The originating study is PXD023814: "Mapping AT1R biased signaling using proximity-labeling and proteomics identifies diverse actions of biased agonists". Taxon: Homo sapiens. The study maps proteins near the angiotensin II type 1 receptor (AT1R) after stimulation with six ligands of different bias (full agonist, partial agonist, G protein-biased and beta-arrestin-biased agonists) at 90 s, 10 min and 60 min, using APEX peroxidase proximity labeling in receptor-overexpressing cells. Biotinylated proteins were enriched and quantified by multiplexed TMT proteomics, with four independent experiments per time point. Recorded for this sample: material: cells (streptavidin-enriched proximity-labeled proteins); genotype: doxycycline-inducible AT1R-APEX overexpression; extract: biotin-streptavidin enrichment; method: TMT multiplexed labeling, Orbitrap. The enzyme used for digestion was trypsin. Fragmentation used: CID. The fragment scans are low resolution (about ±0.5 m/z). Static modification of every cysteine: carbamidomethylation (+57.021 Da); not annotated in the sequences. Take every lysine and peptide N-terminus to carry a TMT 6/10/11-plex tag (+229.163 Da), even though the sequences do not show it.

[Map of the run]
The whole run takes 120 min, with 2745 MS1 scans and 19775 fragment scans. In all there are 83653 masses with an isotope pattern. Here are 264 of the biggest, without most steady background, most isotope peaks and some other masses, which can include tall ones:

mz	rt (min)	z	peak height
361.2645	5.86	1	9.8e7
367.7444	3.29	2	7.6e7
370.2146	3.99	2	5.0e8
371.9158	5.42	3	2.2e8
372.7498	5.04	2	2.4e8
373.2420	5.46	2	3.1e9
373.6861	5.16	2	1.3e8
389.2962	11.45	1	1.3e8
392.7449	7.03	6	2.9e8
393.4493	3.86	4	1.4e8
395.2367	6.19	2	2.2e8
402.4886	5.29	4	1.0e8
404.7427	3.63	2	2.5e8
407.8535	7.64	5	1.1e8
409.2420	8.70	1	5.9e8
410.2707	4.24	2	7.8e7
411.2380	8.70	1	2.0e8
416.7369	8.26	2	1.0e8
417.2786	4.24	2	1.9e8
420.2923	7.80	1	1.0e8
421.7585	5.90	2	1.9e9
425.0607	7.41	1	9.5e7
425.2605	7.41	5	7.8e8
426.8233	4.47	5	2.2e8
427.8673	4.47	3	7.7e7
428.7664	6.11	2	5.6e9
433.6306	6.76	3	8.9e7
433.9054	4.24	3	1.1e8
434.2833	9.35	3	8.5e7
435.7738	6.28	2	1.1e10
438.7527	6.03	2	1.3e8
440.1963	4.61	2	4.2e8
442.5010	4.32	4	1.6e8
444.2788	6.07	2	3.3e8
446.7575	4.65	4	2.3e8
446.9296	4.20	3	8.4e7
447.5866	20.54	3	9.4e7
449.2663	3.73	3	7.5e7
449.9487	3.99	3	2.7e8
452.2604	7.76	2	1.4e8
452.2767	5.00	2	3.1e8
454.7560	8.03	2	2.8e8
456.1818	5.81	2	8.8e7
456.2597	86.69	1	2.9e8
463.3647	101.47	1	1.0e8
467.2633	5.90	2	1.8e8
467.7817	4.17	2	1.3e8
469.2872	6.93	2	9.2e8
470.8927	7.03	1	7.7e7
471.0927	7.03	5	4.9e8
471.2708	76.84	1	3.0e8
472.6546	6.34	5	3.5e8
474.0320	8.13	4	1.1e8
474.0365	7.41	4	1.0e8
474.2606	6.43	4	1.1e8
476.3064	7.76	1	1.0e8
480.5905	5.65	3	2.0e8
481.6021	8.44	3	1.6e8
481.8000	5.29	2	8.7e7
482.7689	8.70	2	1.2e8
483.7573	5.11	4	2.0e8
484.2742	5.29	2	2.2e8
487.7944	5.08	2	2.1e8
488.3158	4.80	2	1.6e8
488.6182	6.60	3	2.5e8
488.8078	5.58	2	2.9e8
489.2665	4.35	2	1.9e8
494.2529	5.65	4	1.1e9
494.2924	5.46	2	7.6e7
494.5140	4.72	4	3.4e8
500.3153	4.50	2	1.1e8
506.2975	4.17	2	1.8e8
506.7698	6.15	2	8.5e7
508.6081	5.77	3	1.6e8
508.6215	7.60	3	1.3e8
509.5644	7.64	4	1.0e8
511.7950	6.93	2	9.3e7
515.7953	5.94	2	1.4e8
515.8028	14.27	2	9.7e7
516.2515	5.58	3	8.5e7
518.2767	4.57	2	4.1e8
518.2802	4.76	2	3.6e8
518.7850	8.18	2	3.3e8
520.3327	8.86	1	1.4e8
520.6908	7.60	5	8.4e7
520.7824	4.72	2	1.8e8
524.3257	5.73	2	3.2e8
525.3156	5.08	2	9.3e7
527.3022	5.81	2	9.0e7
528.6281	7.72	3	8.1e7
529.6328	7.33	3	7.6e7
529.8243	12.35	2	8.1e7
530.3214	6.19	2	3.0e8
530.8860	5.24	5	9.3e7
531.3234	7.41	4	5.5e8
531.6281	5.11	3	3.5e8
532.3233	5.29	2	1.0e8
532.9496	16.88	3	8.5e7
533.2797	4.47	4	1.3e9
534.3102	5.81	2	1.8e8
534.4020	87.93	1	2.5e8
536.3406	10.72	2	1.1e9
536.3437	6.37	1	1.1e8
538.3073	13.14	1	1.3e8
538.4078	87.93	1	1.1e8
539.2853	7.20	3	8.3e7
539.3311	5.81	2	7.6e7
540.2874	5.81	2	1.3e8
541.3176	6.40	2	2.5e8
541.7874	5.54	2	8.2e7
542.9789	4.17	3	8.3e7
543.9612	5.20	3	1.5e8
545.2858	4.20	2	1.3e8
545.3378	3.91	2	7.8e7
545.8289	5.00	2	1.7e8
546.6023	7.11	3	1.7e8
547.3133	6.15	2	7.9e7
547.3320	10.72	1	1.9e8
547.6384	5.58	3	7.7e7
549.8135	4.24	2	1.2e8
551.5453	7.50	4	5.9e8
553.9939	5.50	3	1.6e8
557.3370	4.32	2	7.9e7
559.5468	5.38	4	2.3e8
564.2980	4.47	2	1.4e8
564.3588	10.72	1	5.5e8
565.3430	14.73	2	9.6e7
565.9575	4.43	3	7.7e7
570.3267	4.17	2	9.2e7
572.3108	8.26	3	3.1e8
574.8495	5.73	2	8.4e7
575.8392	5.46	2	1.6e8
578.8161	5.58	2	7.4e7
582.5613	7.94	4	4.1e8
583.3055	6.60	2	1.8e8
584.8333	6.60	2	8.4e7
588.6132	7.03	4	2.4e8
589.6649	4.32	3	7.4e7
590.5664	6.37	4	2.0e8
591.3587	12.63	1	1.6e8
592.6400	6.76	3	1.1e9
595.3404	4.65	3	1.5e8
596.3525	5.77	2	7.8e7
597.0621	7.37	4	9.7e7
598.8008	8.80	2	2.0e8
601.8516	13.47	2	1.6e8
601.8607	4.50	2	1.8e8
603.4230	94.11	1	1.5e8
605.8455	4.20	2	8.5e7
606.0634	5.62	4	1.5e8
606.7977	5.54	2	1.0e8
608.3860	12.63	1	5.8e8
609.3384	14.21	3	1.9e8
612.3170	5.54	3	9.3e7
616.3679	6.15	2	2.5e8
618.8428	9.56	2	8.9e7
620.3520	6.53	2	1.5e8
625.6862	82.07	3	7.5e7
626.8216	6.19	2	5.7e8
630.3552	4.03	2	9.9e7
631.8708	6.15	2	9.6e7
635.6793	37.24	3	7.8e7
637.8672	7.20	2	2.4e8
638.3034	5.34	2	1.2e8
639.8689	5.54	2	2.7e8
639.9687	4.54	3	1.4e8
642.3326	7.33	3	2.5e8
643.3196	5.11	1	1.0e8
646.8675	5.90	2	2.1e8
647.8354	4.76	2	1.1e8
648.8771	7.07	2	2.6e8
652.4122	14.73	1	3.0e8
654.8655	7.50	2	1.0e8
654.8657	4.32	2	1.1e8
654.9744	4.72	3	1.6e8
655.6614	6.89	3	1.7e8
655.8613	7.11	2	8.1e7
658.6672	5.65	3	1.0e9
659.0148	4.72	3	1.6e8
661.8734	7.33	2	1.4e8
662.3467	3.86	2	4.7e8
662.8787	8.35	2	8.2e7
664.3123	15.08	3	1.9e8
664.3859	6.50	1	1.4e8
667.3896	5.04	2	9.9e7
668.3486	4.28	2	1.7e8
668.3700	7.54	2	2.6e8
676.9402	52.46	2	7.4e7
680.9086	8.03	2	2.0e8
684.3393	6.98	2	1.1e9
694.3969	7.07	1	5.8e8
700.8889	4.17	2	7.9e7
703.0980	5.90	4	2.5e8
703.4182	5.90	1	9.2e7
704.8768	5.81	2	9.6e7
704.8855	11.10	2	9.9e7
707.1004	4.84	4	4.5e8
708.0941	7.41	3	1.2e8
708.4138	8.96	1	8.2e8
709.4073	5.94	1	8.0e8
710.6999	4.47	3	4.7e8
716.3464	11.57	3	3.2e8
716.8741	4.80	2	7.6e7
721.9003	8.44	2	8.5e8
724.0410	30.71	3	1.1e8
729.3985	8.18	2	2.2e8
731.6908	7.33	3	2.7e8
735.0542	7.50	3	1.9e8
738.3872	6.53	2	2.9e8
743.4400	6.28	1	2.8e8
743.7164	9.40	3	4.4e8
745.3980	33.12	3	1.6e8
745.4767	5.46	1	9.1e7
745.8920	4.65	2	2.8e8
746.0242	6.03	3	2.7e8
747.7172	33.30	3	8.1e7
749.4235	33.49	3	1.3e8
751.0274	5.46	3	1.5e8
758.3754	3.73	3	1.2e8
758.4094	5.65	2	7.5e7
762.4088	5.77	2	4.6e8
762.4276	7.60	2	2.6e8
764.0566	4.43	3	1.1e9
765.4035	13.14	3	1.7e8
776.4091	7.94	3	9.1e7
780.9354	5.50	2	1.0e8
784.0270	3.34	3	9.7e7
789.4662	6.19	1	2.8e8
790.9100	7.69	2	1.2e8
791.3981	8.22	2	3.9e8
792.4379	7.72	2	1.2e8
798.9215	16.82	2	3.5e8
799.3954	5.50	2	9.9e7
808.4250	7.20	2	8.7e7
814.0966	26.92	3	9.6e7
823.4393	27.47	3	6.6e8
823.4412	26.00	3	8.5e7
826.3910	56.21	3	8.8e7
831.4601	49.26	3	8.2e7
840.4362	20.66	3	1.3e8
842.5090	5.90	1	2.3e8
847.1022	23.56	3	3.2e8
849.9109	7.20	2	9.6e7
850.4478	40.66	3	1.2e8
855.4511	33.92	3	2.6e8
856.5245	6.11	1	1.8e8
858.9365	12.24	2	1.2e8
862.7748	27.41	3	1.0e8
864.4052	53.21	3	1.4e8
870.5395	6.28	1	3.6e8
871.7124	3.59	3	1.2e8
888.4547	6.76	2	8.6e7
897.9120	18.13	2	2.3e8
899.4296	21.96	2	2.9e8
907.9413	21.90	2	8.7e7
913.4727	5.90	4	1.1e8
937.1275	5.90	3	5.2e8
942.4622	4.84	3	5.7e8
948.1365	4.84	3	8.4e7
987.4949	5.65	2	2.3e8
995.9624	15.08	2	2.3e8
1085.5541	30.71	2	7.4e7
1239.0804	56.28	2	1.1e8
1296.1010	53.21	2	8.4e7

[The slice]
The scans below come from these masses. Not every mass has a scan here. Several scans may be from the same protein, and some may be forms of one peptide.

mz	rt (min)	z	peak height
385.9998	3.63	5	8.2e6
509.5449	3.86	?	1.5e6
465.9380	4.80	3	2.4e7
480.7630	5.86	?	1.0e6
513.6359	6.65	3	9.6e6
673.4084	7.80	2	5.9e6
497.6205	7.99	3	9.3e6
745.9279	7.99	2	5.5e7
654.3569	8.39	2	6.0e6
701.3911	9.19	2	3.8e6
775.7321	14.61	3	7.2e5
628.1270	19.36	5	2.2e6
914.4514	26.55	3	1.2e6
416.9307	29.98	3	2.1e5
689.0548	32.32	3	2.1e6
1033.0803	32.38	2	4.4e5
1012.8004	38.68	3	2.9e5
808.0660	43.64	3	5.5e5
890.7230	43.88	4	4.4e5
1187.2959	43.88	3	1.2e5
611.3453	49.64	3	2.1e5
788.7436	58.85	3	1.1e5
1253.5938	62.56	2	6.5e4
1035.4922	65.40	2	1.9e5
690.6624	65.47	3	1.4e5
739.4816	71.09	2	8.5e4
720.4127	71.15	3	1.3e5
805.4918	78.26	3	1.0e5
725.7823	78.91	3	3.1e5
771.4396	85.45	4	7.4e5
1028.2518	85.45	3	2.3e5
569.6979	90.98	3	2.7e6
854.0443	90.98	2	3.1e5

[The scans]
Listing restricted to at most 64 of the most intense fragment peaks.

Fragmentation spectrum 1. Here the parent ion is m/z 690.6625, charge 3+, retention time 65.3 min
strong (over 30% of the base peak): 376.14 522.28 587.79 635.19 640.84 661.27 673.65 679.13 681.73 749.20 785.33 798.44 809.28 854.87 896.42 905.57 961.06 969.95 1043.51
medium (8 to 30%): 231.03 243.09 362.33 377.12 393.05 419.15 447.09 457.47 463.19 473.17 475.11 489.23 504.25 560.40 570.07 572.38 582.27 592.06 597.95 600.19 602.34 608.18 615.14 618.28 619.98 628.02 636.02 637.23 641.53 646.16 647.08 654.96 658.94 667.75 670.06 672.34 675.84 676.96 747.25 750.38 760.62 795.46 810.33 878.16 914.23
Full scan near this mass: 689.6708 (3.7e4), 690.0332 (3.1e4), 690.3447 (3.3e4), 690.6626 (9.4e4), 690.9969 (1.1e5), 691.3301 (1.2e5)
Proposed sequence: ENVNVEEMFNCITEL, 99%
Protein: Ras-related protein Rab-35 (RAB35, Q15286)
Fragment assignments:
y2-H2O 243.09
y3 362.33
b2 473.17
y4 475.11
b7^2 522.28
b3 572.38
b8^2 587.79
y5 635.19
b9^2 661.27
y6 749.20
y6 13C 750.38
b5 785.33
b11^2 798.44
b12^2 854.87
y7 896.42
b13^2 905.57
b6 914.23
b14-H2O^2 961.06
b14^2 969.95
b7 1043.51

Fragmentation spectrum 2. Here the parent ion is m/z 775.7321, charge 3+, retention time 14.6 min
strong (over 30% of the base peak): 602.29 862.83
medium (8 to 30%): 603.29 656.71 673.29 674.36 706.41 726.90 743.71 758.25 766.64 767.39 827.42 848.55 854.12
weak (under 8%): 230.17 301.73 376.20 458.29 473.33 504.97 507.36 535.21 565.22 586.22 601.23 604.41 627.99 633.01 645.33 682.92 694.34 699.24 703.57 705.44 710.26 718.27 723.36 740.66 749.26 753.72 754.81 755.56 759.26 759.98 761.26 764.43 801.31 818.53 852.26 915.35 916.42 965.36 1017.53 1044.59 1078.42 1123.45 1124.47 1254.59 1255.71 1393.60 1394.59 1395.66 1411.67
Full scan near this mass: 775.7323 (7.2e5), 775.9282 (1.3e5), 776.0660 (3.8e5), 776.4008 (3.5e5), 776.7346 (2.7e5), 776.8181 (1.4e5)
Proposed sequence: GALDTTDGYMGVNQAPEK, 99%
Protein: Microtubule-actin cross-linking factor 1, isoforms 1/2/3/4/5 (MACF1, Q9UPN3)
Fragment assignments:
y3^2 301.73
y1 376.20
y6^2 458.29
b4 586.22
y3 602.29
y3 13C 603.29
b11^2 656.71
y4 673.29
y4 13C 674.36
y5 801.31
b15^2 862.83
y6 915.35
y6 13C 916.42
b9 1123.45
b10 1254.59

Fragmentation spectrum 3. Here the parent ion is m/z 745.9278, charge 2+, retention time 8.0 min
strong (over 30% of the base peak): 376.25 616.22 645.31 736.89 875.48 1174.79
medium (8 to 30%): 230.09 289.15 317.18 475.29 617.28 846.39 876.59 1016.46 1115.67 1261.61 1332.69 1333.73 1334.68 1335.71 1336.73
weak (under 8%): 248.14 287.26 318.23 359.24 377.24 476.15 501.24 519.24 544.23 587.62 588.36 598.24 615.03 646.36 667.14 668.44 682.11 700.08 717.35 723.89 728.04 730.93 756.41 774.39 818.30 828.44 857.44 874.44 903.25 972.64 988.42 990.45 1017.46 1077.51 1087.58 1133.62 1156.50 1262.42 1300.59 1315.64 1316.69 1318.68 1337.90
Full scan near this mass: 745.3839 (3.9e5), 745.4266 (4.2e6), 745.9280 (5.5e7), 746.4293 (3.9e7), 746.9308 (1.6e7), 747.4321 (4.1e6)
Proposed sequence: SPSDTEGLVK, 99%
Protein: Myelin protein zero-like protein 1 (MPZL1, O95297)
Fragment assignments:
a1 289.15
b1 317.18
y1-NH3 359.24
y1 376.25
y1 13C 377.24
y2 475.29
y2 13C 476.15
b3 501.24
b4-H2O 598.24
b4 616.22
b4 13C 617.28
y4 645.31
y4 13C 646.36
b5 717.35
parent-H2O^2 736.89
y5-H2O 756.41
y5 774.39
a6 818.30
b6 846.39
y6-H2O 857.44
y6 875.48
y6 13C 876.59
b7 903.25
y7-H2O 972.64
a8 988.42
y7 990.45
b8 1016.46
b8 13C 1017.46
y8 1077.51
b9 1115.67
y9-H2O 1156.50
y9 1174.79

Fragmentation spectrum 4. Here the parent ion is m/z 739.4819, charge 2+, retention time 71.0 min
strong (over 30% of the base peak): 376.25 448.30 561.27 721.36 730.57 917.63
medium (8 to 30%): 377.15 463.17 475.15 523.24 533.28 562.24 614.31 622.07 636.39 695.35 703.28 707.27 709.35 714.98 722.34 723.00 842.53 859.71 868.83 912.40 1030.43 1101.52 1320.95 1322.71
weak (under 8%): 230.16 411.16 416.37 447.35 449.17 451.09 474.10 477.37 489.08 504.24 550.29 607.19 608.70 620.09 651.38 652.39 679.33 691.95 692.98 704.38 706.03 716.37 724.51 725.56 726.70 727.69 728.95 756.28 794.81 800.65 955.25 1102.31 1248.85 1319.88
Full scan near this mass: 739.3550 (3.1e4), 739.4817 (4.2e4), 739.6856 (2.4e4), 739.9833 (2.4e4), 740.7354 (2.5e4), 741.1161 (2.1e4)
Proposed sequence: FALPALLFK, 99%
Protein: Lysosomal cholesterol signaling protein (GPR155, Q7Z3F1)
Fragment assignments:
y1 376.25
b2 448.30
b2 13C 449.17
y2 523.24
a3 533.28
b3 561.27
b3 13C 562.24
y3 636.39
parent-H2O^2 730.57
b6 842.53
y6 917.63
y7 1030.43
y8 1101.52

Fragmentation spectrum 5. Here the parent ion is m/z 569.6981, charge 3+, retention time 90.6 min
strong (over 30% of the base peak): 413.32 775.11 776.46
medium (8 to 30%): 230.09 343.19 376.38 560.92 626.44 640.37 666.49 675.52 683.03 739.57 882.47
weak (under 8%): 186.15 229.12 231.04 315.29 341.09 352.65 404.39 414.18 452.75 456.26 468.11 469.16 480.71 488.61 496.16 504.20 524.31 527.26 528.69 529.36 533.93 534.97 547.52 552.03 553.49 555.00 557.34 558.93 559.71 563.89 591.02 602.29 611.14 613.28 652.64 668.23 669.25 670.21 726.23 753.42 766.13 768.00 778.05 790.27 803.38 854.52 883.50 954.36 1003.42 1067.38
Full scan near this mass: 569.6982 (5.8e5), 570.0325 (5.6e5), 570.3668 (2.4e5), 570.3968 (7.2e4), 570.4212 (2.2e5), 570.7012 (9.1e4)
Proposed sequence: LIALLEVLSQK + a sodium ion in place of a proton (+21.982 Da) (site open), 90%
Protein: Filamin-A (FLNA, P21333) (or a close relative)
Fragment assignments:
a1 315.29
b1 343.19
y1 376.38
b6^2 452.75
b2 456.26
y2 504.20
b3 527.26
parent-H2O^3 563.89
y8^2 591.02
y9^2 626.44
b4 640.37
b10^2 666.49
y10^2 683.03
b5 753.42
y5 803.38

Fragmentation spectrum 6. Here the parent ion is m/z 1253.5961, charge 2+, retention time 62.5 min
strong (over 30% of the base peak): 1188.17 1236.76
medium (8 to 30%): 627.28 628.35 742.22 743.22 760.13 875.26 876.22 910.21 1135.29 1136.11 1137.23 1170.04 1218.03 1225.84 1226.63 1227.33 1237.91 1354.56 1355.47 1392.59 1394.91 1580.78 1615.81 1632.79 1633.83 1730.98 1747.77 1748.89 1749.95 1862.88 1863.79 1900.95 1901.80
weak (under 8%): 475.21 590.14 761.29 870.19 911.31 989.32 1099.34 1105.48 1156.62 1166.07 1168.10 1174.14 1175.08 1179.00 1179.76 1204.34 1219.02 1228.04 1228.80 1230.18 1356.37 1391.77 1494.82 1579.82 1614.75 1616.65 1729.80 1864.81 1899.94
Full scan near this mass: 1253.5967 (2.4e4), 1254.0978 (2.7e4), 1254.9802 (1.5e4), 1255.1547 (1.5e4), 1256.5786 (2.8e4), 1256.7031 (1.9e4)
Proposed sequence: none found

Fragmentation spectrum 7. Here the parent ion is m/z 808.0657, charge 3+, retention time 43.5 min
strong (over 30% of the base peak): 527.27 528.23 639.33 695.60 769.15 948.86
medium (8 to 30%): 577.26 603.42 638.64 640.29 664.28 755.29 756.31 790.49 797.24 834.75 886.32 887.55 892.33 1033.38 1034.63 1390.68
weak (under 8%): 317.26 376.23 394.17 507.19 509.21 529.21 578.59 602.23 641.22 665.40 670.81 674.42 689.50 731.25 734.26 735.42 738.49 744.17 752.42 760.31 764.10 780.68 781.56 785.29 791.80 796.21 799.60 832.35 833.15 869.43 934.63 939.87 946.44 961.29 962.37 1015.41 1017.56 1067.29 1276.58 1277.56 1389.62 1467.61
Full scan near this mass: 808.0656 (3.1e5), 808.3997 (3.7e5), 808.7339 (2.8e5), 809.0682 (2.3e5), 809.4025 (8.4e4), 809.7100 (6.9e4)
Proposed sequence: SPYSPAEEDALFMDLPTGPR, 99%
Protein: Pleckstrin homology domain-containing family A member 7 (PLEKHA7, Q6IQ23)
Fragment assignments:
b1 317.26
y5-H2O 509.21
y5 527.27
y5 13C 528.23
b3 577.26
b9^2 603.42
b10^2 638.64
y6 640.29
y6 13C 641.22
b4 664.28
b4 13C 665.40
b11^2 695.60
y13^2 731.25
y7 755.29
y7 13C 756.31
b12^2 769.15
b6 832.35
b13^2 834.75
y8-NH3 869.43
y8 886.32
b14^2 892.33
b15^2 948.86
b7 961.29
b7 13C 962.37
y9-H2O 1015.41
y9 1033.38
b10 1276.58
b11 1389.62

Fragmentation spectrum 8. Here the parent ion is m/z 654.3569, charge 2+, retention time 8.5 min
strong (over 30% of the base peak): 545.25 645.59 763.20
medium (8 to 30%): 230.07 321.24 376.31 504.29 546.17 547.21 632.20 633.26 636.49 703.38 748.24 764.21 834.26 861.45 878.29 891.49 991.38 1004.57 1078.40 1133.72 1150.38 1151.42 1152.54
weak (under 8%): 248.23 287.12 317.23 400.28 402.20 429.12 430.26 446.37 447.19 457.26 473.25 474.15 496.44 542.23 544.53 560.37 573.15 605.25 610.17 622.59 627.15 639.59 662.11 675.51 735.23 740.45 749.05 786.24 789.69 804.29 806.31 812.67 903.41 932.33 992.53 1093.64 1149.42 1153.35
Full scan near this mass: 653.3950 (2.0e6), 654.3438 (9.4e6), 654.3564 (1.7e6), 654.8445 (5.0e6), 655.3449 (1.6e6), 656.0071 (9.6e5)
Proposed sequence: EADMQQK, 55%
Protein: Cytoplasmic dynein 1 intermediate chain 1 (DYNC1I1, O14576), if the peptide is right
Fragment assignments:
y1 376.31
a2 402.20
b2 430.26
y2 504.29
b3 545.25
b3 13C 546.17
y3 632.20
parent-H2O^2 645.59
y4 763.20
y4 13C 764.21
b5-H2O 786.24
b5 804.29
y5-NH3 861.45
y5 878.29

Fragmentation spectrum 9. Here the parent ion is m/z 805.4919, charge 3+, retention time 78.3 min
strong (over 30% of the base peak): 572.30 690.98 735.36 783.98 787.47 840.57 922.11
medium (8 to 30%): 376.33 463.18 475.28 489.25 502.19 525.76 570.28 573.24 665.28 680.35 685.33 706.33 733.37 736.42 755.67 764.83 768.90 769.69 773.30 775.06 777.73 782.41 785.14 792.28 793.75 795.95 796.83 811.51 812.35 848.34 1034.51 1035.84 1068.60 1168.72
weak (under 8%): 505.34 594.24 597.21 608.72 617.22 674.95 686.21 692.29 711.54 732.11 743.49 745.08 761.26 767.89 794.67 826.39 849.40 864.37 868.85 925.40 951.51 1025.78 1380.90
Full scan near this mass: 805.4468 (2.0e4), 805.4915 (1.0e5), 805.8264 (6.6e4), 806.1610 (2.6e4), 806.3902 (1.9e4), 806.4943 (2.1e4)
Proposed sequence: LLQQVGTVAQLWIYPVK, 99%
Protein: Mitochondrial amidoxime-reducing component 1 (MTARC1, Q5VT66)
Fragment assignments:
y1 376.33
y2 475.28
b8-H2O^2 525.76
b9^2 570.28
y3 572.30
y3 13C 573.24
b11^2 690.98
y4 735.36
y4 13C 736.42
y11-H2O^2 764.83
b12-H2O^2 775.06
b12^2 783.98
b5 811.51
b13^2 840.57
y5 848.34
y5 13C 849.40
b14^2 922.11
b7-H2O 951.51
y6 1034.51
b8 1068.60
b11 1380.90

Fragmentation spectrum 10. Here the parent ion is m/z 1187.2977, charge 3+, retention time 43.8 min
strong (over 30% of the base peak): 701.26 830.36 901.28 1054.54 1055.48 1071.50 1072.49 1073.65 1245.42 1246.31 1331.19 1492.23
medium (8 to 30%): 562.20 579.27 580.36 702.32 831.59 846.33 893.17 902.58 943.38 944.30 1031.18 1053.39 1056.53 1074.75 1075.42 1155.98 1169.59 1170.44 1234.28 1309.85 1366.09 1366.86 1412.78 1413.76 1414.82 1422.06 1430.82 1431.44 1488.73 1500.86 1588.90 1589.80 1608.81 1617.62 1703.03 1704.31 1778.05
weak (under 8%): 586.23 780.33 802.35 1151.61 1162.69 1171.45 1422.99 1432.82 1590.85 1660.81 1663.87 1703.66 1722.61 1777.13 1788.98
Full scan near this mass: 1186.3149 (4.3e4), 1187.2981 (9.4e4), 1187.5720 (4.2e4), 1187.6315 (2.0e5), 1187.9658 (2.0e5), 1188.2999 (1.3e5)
Proposed sequence: VQEDEAPPRPPLPELYSPEDQPPAVPPLPR, 90%
Protein: a variant or close relative of Pleckstrin homology domain-containing family A member 7 (PLEKHA7, Q6IQ23)
Fragment assignments:
y5-NH3 562.20
y5 579.27
b3 586.23
b4 701.26
b4 13C 702.32
b12^2 780.33
a5 802.35
b5 830.36
y8 846.33
b14^2 893.17
b6 901.28
y9 943.38
b16^2 1031.18
y10-NH3 1054.54
y10 1071.50
y11-NH3 1169.59
y11-NH3 13C 1170.44
b20^2 1245.42
y25^2 1366.09
y13 1412.78
b24-H2O^2 1432.82

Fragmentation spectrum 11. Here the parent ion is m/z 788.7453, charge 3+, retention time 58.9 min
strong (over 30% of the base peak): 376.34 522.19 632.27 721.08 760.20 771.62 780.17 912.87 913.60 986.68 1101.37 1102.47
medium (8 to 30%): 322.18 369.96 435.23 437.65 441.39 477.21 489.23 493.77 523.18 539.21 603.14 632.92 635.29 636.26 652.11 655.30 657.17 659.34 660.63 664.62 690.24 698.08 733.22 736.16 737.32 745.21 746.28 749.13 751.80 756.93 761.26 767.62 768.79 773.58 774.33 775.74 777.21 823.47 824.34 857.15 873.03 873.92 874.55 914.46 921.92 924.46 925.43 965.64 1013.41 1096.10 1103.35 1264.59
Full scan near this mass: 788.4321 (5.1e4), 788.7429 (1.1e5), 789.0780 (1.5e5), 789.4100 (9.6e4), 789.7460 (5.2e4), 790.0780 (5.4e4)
Proposed sequence: DEDGNILDPELTSTISLFR, 99%
Protein: Dedicator of cytokinesis protein 1 (DOCK1, Q14185)
Fragment assignments:
y2 322.18
y3 435.23
y4 522.19
y11^2 632.27
y5 635.29
b10^2 664.62
y12^2 690.24
b11^2 721.08
b5 760.20
b12^2 771.62
y7 823.47
b15-H2O^2 912.87
b15^2 921.92
y8 924.46
b16^2 965.64
b7 986.68
b8 1101.37

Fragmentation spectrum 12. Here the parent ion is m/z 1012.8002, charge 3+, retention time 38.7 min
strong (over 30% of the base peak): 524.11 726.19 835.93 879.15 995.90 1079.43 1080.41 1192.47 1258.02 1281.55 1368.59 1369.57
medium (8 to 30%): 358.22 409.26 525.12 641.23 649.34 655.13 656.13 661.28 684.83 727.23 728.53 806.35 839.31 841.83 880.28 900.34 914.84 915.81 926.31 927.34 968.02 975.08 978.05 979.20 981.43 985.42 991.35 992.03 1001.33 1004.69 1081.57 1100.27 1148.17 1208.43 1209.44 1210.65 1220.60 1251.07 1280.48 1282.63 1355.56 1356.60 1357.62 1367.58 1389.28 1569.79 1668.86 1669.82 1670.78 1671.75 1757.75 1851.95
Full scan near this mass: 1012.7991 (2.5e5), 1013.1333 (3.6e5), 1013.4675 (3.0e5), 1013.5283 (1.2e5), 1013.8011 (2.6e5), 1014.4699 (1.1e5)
Proposed sequence: SEQSSMSIEFGQESPEQSLAMDFSR, 99%
Protein: Microtubule-associated protein 1B (MAP1B, P46821)
Fragment assignments:
y4 524.11
y5 655.13
b4 661.28
y6 726.19
y7 839.31
y15^2 841.83
b14^2 or b6 879.15
y16^2 914.84
y8 926.31
b16^2 992.03
b8 or y19^2 1079.43
b9 1208.43
y11 1280.48
b10 1355.56
y12 1367.58

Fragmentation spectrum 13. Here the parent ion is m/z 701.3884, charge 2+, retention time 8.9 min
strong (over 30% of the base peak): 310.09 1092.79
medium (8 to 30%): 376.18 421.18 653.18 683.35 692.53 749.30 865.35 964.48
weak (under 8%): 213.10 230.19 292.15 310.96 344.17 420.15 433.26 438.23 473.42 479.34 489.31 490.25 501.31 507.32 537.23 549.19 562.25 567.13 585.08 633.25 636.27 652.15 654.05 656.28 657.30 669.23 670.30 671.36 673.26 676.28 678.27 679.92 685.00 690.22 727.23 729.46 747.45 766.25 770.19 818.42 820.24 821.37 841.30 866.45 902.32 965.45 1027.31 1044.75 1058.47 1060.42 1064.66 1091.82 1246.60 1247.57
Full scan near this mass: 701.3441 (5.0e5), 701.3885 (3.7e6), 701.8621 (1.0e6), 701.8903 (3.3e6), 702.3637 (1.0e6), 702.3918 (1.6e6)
Proposed sequence: NPPDIVVQPGH, 99%
Protein: Myelin protein zero-like protein 1 (MPZL1, O95297)
Fragment assignments:
y2 213.10
y3-H2O 292.15
y3 310.09
b1 344.17
y4-H2O 420.15
y4-NH3 421.18
y4 438.23
y5 537.23
b4 653.18
b4 13C 654.05
parent-H2O^2 692.53
y7 749.30
b5 766.25
b6 865.35
b6 13C 866.45
b7 964.48
b7 13C 965.45
y10 1058.47
b10 1246.60
b10 13C 1247.57

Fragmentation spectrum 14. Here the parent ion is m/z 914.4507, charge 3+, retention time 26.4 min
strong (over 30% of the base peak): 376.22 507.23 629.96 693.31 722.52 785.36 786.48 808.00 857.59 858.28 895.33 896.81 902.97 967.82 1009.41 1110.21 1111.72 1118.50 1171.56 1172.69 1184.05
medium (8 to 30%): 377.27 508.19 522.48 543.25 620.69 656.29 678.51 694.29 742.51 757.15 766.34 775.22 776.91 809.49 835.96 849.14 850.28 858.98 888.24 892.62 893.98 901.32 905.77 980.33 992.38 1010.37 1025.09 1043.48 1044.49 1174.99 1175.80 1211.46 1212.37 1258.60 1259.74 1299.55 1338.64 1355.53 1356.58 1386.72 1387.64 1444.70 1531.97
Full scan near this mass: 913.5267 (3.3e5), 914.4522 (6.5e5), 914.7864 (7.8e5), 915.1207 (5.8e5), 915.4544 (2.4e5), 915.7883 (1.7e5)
Proposed sequence: IAELEEEQSQGSTTNSDWMK, 99%
Protein: Microtubule-associated protein 1B (MAP1B, P46821)
Fragment assignments:
y1 376.22
y1 13C 377.27
y2 507.23
y2 13C 508.19
b3 543.25
b4 656.29
y10^2 678.51
y3 693.31
y3 13C 694.29
b11^2 722.52
y11^2 742.51
b12^2 766.34
y12-H2O^2 776.91
b5 785.36
b5 13C 786.48
y5 895.33
b16^2 967.82
y6-NH3 992.38
y6 1009.41
y6 13C 1010.37
b17^2 1025.09
b7 1043.48
b7 13C 1044.49
b18^2 1118.50
b8 1171.56
y8 1211.46
b9 1258.60
y10 1355.53
b10 1386.72
b10 13C 1387.64

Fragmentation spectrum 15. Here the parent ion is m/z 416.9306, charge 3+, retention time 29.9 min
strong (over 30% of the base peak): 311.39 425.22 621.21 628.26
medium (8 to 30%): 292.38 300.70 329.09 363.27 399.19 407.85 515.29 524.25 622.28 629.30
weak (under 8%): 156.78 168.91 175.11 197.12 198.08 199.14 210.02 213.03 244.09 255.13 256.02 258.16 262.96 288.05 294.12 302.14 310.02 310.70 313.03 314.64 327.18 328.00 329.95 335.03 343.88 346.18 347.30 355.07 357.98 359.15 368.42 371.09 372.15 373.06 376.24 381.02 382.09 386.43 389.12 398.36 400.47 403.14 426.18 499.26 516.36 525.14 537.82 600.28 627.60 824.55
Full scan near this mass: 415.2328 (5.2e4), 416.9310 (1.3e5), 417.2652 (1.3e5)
Proposed sequence: VWLPVLHR, 99%
Protein: Utrophin (UTRN, P46939) (or a close relative)
Fragment assignments:
y1 175.11
y5^2 311.39
b1 329.09
b4^2 363.27
y3 425.22
y3 13C 426.18
b2 515.29
b2 13C 516.36
y4 524.25
y4 13C 525.14
b7^2 537.82
y5 621.21
y5 13C 622.28
b3 628.26
b3 13C 629.30
b5 824.55

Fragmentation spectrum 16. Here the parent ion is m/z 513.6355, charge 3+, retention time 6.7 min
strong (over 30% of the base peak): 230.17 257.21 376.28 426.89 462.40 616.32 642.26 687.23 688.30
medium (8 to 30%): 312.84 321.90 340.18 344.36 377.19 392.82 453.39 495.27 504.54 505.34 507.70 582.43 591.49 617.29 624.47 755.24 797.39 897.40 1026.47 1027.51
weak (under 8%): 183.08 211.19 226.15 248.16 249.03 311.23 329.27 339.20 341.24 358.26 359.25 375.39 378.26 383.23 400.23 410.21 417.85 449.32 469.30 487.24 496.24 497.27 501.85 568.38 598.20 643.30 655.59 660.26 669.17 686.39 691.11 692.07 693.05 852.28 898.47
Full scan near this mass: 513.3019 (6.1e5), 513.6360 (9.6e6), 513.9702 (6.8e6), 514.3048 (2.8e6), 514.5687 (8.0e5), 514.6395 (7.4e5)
Proposed sequence: VASEAPLEHK, 99%
Protein: Serine/threonine-protein kinase Nek9 (NEK9, Q8TD19)
Fragment assignments:
y2^2 257.21
y3^2 321.90
b1 329.27
b5^2 344.36
y1-H2O 358.26
y1 376.28
y1 13C 377.19
b6^2 392.82
b2 400.23
y5^2 426.89
b7^2 449.32
y6-H2O^2 453.39
y6^2 462.40
b3 487.24
y2-H2O 495.27
parent-H2O^3 507.70
b9^2 582.43
b4-H2O 598.20
b4 616.32
b4 13C 617.29
y3 642.26
y3 13C 643.30
b5 687.23
b5 13C 688.30
y4 755.24
y5 852.28
b7 897.40
b7 13C 898.47
b8 1026.47
b8 13C 1027.51

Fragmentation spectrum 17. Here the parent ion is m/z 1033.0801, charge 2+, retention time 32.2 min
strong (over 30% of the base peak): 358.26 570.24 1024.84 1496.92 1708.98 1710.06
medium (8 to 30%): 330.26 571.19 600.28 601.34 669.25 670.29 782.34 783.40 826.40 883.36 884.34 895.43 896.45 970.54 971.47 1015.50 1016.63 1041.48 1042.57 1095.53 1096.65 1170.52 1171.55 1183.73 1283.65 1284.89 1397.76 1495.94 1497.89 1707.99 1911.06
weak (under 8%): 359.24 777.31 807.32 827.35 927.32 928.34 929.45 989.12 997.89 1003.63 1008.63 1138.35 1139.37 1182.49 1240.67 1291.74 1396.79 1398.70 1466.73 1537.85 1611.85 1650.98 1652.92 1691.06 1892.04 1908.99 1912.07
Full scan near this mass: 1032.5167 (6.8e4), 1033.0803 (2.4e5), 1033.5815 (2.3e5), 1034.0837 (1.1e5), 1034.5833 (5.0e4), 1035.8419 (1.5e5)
Proposed sequence: QPDVILEASGPEAIQIR, 99%
Protein: Utrophin (UTRN, P46939)
Fragment assignments:
a1 330.26
b1 358.26
b1 13C 359.24
b3 570.24
b3 13C 571.19
y5 600.28
b4 669.25
b4 13C 670.29
b5 782.34
b5 13C 783.40
y7 826.40
y8 883.36
b6 895.43
y9 970.54
parent-NH3^2 1024.84
y10 1041.48
b8 1095.53
y11 1170.52
b9 1182.49
y12 1283.65
y13 1396.79
y14 1495.94
y16 1707.99

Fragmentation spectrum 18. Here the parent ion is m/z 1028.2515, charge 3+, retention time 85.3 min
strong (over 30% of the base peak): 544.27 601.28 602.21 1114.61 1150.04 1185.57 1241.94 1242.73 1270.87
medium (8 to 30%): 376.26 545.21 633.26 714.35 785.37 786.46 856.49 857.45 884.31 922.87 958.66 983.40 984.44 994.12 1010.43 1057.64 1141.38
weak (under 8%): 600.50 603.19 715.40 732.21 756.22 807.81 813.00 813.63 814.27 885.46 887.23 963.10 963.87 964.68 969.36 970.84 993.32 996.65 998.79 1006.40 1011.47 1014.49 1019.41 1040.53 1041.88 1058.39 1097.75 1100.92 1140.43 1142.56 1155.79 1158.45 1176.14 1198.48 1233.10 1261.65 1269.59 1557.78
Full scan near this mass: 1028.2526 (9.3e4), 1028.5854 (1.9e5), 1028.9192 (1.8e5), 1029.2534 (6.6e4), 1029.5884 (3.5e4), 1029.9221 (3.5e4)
Proposed sequence: AAEAVAAAVGTGATTAAVMAAAGIAAIGPAK, 99%
Protein: Microtubule-associated protein 1B (MAP1B, P46821)
Fragment assignments:
y1 376.26
y3 544.27
y3 13C 545.21
y4 601.28
y4 13C 602.21
y5 714.35
y5 13C 715.40
y6 785.37
y6 13C 786.46
y7 856.49
b8 884.31
b8 13C 885.46
b19^2 922.87
b9 983.40
b9 13C 984.44
b21^2 993.32
b10 1040.53
b23^2 1057.64
b25^2 1150.04
b26-H2O^2 1176.14
b26^2 1185.57
b12 1198.48
b27^2 1241.94
b13 1269.59

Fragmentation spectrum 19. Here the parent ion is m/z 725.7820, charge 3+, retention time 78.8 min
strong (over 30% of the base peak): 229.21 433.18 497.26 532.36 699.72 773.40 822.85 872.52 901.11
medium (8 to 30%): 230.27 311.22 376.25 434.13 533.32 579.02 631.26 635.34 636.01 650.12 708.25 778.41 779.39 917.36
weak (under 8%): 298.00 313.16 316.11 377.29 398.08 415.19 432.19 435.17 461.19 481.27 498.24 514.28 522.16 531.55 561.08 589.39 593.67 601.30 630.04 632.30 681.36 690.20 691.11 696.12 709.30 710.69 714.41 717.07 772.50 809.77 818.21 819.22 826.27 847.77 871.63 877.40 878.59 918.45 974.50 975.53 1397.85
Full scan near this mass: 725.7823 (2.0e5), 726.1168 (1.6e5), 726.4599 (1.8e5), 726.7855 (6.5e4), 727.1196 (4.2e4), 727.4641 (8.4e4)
Proposed sequence: TGLLGFVGPGGLVFVVGK, 99%
Protein: Disco-interacting protein 2 homolog C (DIP2C, Q9Y2E4)
Fragment assignments:
y4^2 316.11
y1 376.25
y1 13C 377.29
y2-H2O 415.19
y2 433.18
y2 13C 434.13
y3-H2O 514.28
y3 532.36
y3 13C 533.32
y10^2 601.30
y11^2 630.04
y4 631.26
b12^2 650.12
b13^2 699.72
b14^2 773.40
y5 778.41
b6 818.21
b15^2 822.85
b16^2 872.52
y6 877.40
b7 917.36
b7 13C 918.45
b8 974.50
b13 1397.85

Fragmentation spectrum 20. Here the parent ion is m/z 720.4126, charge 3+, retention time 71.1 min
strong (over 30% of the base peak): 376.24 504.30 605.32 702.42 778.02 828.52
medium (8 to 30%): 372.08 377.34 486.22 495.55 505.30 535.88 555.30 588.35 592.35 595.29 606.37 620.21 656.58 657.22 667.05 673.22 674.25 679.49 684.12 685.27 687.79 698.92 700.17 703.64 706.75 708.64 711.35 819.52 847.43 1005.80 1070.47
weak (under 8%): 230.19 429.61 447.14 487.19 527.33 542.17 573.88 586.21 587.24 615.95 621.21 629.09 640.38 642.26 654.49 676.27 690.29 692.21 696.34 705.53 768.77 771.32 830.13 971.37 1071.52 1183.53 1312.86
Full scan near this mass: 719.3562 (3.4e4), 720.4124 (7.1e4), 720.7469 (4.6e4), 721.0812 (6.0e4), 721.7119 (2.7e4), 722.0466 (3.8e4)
Proposed sequence: DLALEEAVLEELTQK, 99%
Protein: Tyrosine-protein phosphatase non-receptor type 14 (PTPN14, Q15678)
Fragment assignments:
y1 376.24
y1 13C 377.34
b7^2 or y2-H2O 486.22
y2 504.30
y2 13C 505.30
b8^2 535.88
y3-NH3 588.35
b9^2 592.35
y8^2 595.29
y3 605.32
y3 13C 606.37
b4 642.26
b10^2 657.22
b5 771.32
b12^2 778.02
b13-H2O^2 819.52
b13^2 828.52
y5 847.43
b7 971.37
b8 1070.47
b8 13C 1071.52
b9 1183.53
b10 1312.86

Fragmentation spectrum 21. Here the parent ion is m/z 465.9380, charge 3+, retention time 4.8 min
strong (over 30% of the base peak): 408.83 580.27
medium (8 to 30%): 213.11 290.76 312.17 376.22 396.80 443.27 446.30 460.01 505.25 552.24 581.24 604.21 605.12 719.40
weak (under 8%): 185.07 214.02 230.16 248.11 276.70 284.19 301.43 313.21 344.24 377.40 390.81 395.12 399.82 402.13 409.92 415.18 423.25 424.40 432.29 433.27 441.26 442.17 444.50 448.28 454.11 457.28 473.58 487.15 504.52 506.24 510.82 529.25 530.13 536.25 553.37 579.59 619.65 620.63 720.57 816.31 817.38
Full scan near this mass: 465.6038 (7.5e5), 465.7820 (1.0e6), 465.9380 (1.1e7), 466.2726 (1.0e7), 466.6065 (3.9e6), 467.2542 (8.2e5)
Proposed sequence: NVHPDVEK, 99%
Protein: Utrophin (UTRN, P46939)
Fragment assignments:
b3^2 290.76
b1 344.24
y1 376.22
y1 13C 377.40
b5^2 396.80
y5^2 408.83
a2 415.18
b2 443.27
b6^2 446.30
parent-H2O^3 460.01
y2 505.25
y2 13C 506.24
b7^2 510.82
a3 552.24
b3 580.27
b3 13C 581.24
y3 604.21
y3 13C 605.12
y4 719.40
y4 13C 720.57
y5 816.31
y5 13C 817.38

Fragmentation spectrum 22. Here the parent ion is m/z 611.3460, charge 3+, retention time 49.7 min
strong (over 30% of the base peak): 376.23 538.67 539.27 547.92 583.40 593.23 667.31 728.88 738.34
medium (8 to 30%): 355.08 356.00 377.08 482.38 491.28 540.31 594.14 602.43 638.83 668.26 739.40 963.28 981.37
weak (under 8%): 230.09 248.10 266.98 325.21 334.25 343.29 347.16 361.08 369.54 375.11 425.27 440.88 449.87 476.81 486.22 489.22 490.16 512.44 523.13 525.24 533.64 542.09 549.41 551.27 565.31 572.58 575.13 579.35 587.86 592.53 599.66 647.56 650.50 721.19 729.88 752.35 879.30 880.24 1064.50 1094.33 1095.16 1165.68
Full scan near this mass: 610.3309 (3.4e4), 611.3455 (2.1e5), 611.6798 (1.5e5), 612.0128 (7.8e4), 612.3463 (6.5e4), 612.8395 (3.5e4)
Proposed sequence: MFMIQTIAQYK, 99%
Protein: Tyrosine-protein phosphatase non-receptor type 14 (PTPN14, Q15678)
Fragment assignments:
y3^2 334.25
b1 361.08
y1 376.23
y1 13C 377.08
y6^2 476.81
b6-H2O^2 482.38
b6^2 491.28
b7-H2O^2 538.67
y2 539.27
y2 13C 540.31
b7^2 547.92
b8^2 583.40
b9-H2O^2 or b9-NH3^2 638.83
y3 667.31
y3 13C 668.26
b10^2 728.88
y4 738.34
y4 13C 739.40
b4 752.35
b6 981.37
b8 1165.68

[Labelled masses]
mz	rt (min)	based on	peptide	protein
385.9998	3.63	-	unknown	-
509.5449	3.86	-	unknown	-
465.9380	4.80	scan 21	NVHPDVEK	UTRN
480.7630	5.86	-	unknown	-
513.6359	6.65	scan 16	VASEAPLEHK	NEK9
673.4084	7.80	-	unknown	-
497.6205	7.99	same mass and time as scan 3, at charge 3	SPSDTEGLVK	MPZL1
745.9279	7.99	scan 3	SPSDTEGLVK	MPZL1
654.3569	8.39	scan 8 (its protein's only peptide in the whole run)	EADMQQK (uncertain)	DYNC1I1, if the peptide is right (rests on one peptide)
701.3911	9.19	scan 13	NPPDIVVQPGH	MPZL1
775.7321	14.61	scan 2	GALDTTDGYMGVNQAPEK	MACF1
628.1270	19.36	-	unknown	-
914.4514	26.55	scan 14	IAELEEEQSQGSTTNSDWMK	MAP1B
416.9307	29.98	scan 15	VWLPVLHR	UTRN (or a close relative)
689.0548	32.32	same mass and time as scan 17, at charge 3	QPDVILEASGPEAIQIR	UTRN
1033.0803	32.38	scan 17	QPDVILEASGPEAIQIR	UTRN
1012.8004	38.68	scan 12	SEQSSMSIEFGQESPEQSLAMDFSR	MAP1B
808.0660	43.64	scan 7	SPYSPAEEDALFMDLPTGPR	PLEKHA7
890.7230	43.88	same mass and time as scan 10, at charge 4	VQEDEAPPRPPLPELYSPEDQPPAVPPLPR	a variant or close relative of PLEKHA7
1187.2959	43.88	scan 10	VQEDEAPPRPPLPELYSPEDQPPAVPPLPR	a variant or close relative of PLEKHA7
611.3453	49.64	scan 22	MFMIQTIAQYK	PTPN14
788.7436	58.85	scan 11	DEDGNILDPELTSTISLFR	DOCK1
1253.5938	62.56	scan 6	unknown	-
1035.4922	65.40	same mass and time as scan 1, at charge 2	ENVNVEEMFNCITEL	RAB35
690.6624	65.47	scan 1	ENVNVEEMFNCITEL	RAB35
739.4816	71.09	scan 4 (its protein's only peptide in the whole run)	FALPALLFK	GPR155 (rests on one peptide)
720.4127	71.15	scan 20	DLALEEAVLEELTQK	PTPN14
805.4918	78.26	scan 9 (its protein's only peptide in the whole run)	LLQQVGTVAQLWIYPVK	MTARC1 (rests on one peptide)
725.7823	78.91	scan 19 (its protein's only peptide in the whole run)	TGLLGFVGPGGLVFVVGK	DIP2C (rests on one peptide)
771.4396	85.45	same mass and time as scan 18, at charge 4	AAEAVAAAVGTGATTAAVMAAAGIAAIGPAK	MAP1B
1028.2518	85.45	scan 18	AAEAVAAAVGTGATTAAVMAAAGIAAIGPAK	MAP1B
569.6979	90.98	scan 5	LIALLEVLSQK and a sodium ion in place of a proton (+21.982 Da), position not fixed by the fragments	FLNA (or a close relative)
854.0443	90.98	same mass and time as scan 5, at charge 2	LIALLEVLSQK with a sodium ion in place of a proton (+21.982 Da); the site is not settled	FLNA (or a close relative)

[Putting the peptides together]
- Scans 3 and 13: 2 peptides of Myelin protein zero-like protein 1 (MPZL1, O95297). These scans cover residues 139-149 and 219-228 of its 269 residues.
- Scans 7 and 10: 2 peptides of Pleckstrin homology domain-containing family A member 7 (PLEKHA7, Q6IQ23) or of its close relatives.
- Scans 12, 14 and 18: 3 peptides of Microtubule-associated protein 1B (MAP1B, P46821). These scans cover residues 328-347, 791-821 and 1640-1664 of its 2468 residues.
- Scans 15, 17 and 21: 3 peptides of Utrophin (UTRN, P46939). These scans cover residues 977-984, 1931-1947 and 3050-3057 of its 3433 residues. 1 of the peptides could also come from a close relative.
- Scans 20 and 22: 2 peptides of Tyrosine-protein phosphatase non-receptor type 14 (PTPN14, Q15678). These scans cover residues 171-185 and 1161-1171 of its 1187 residues.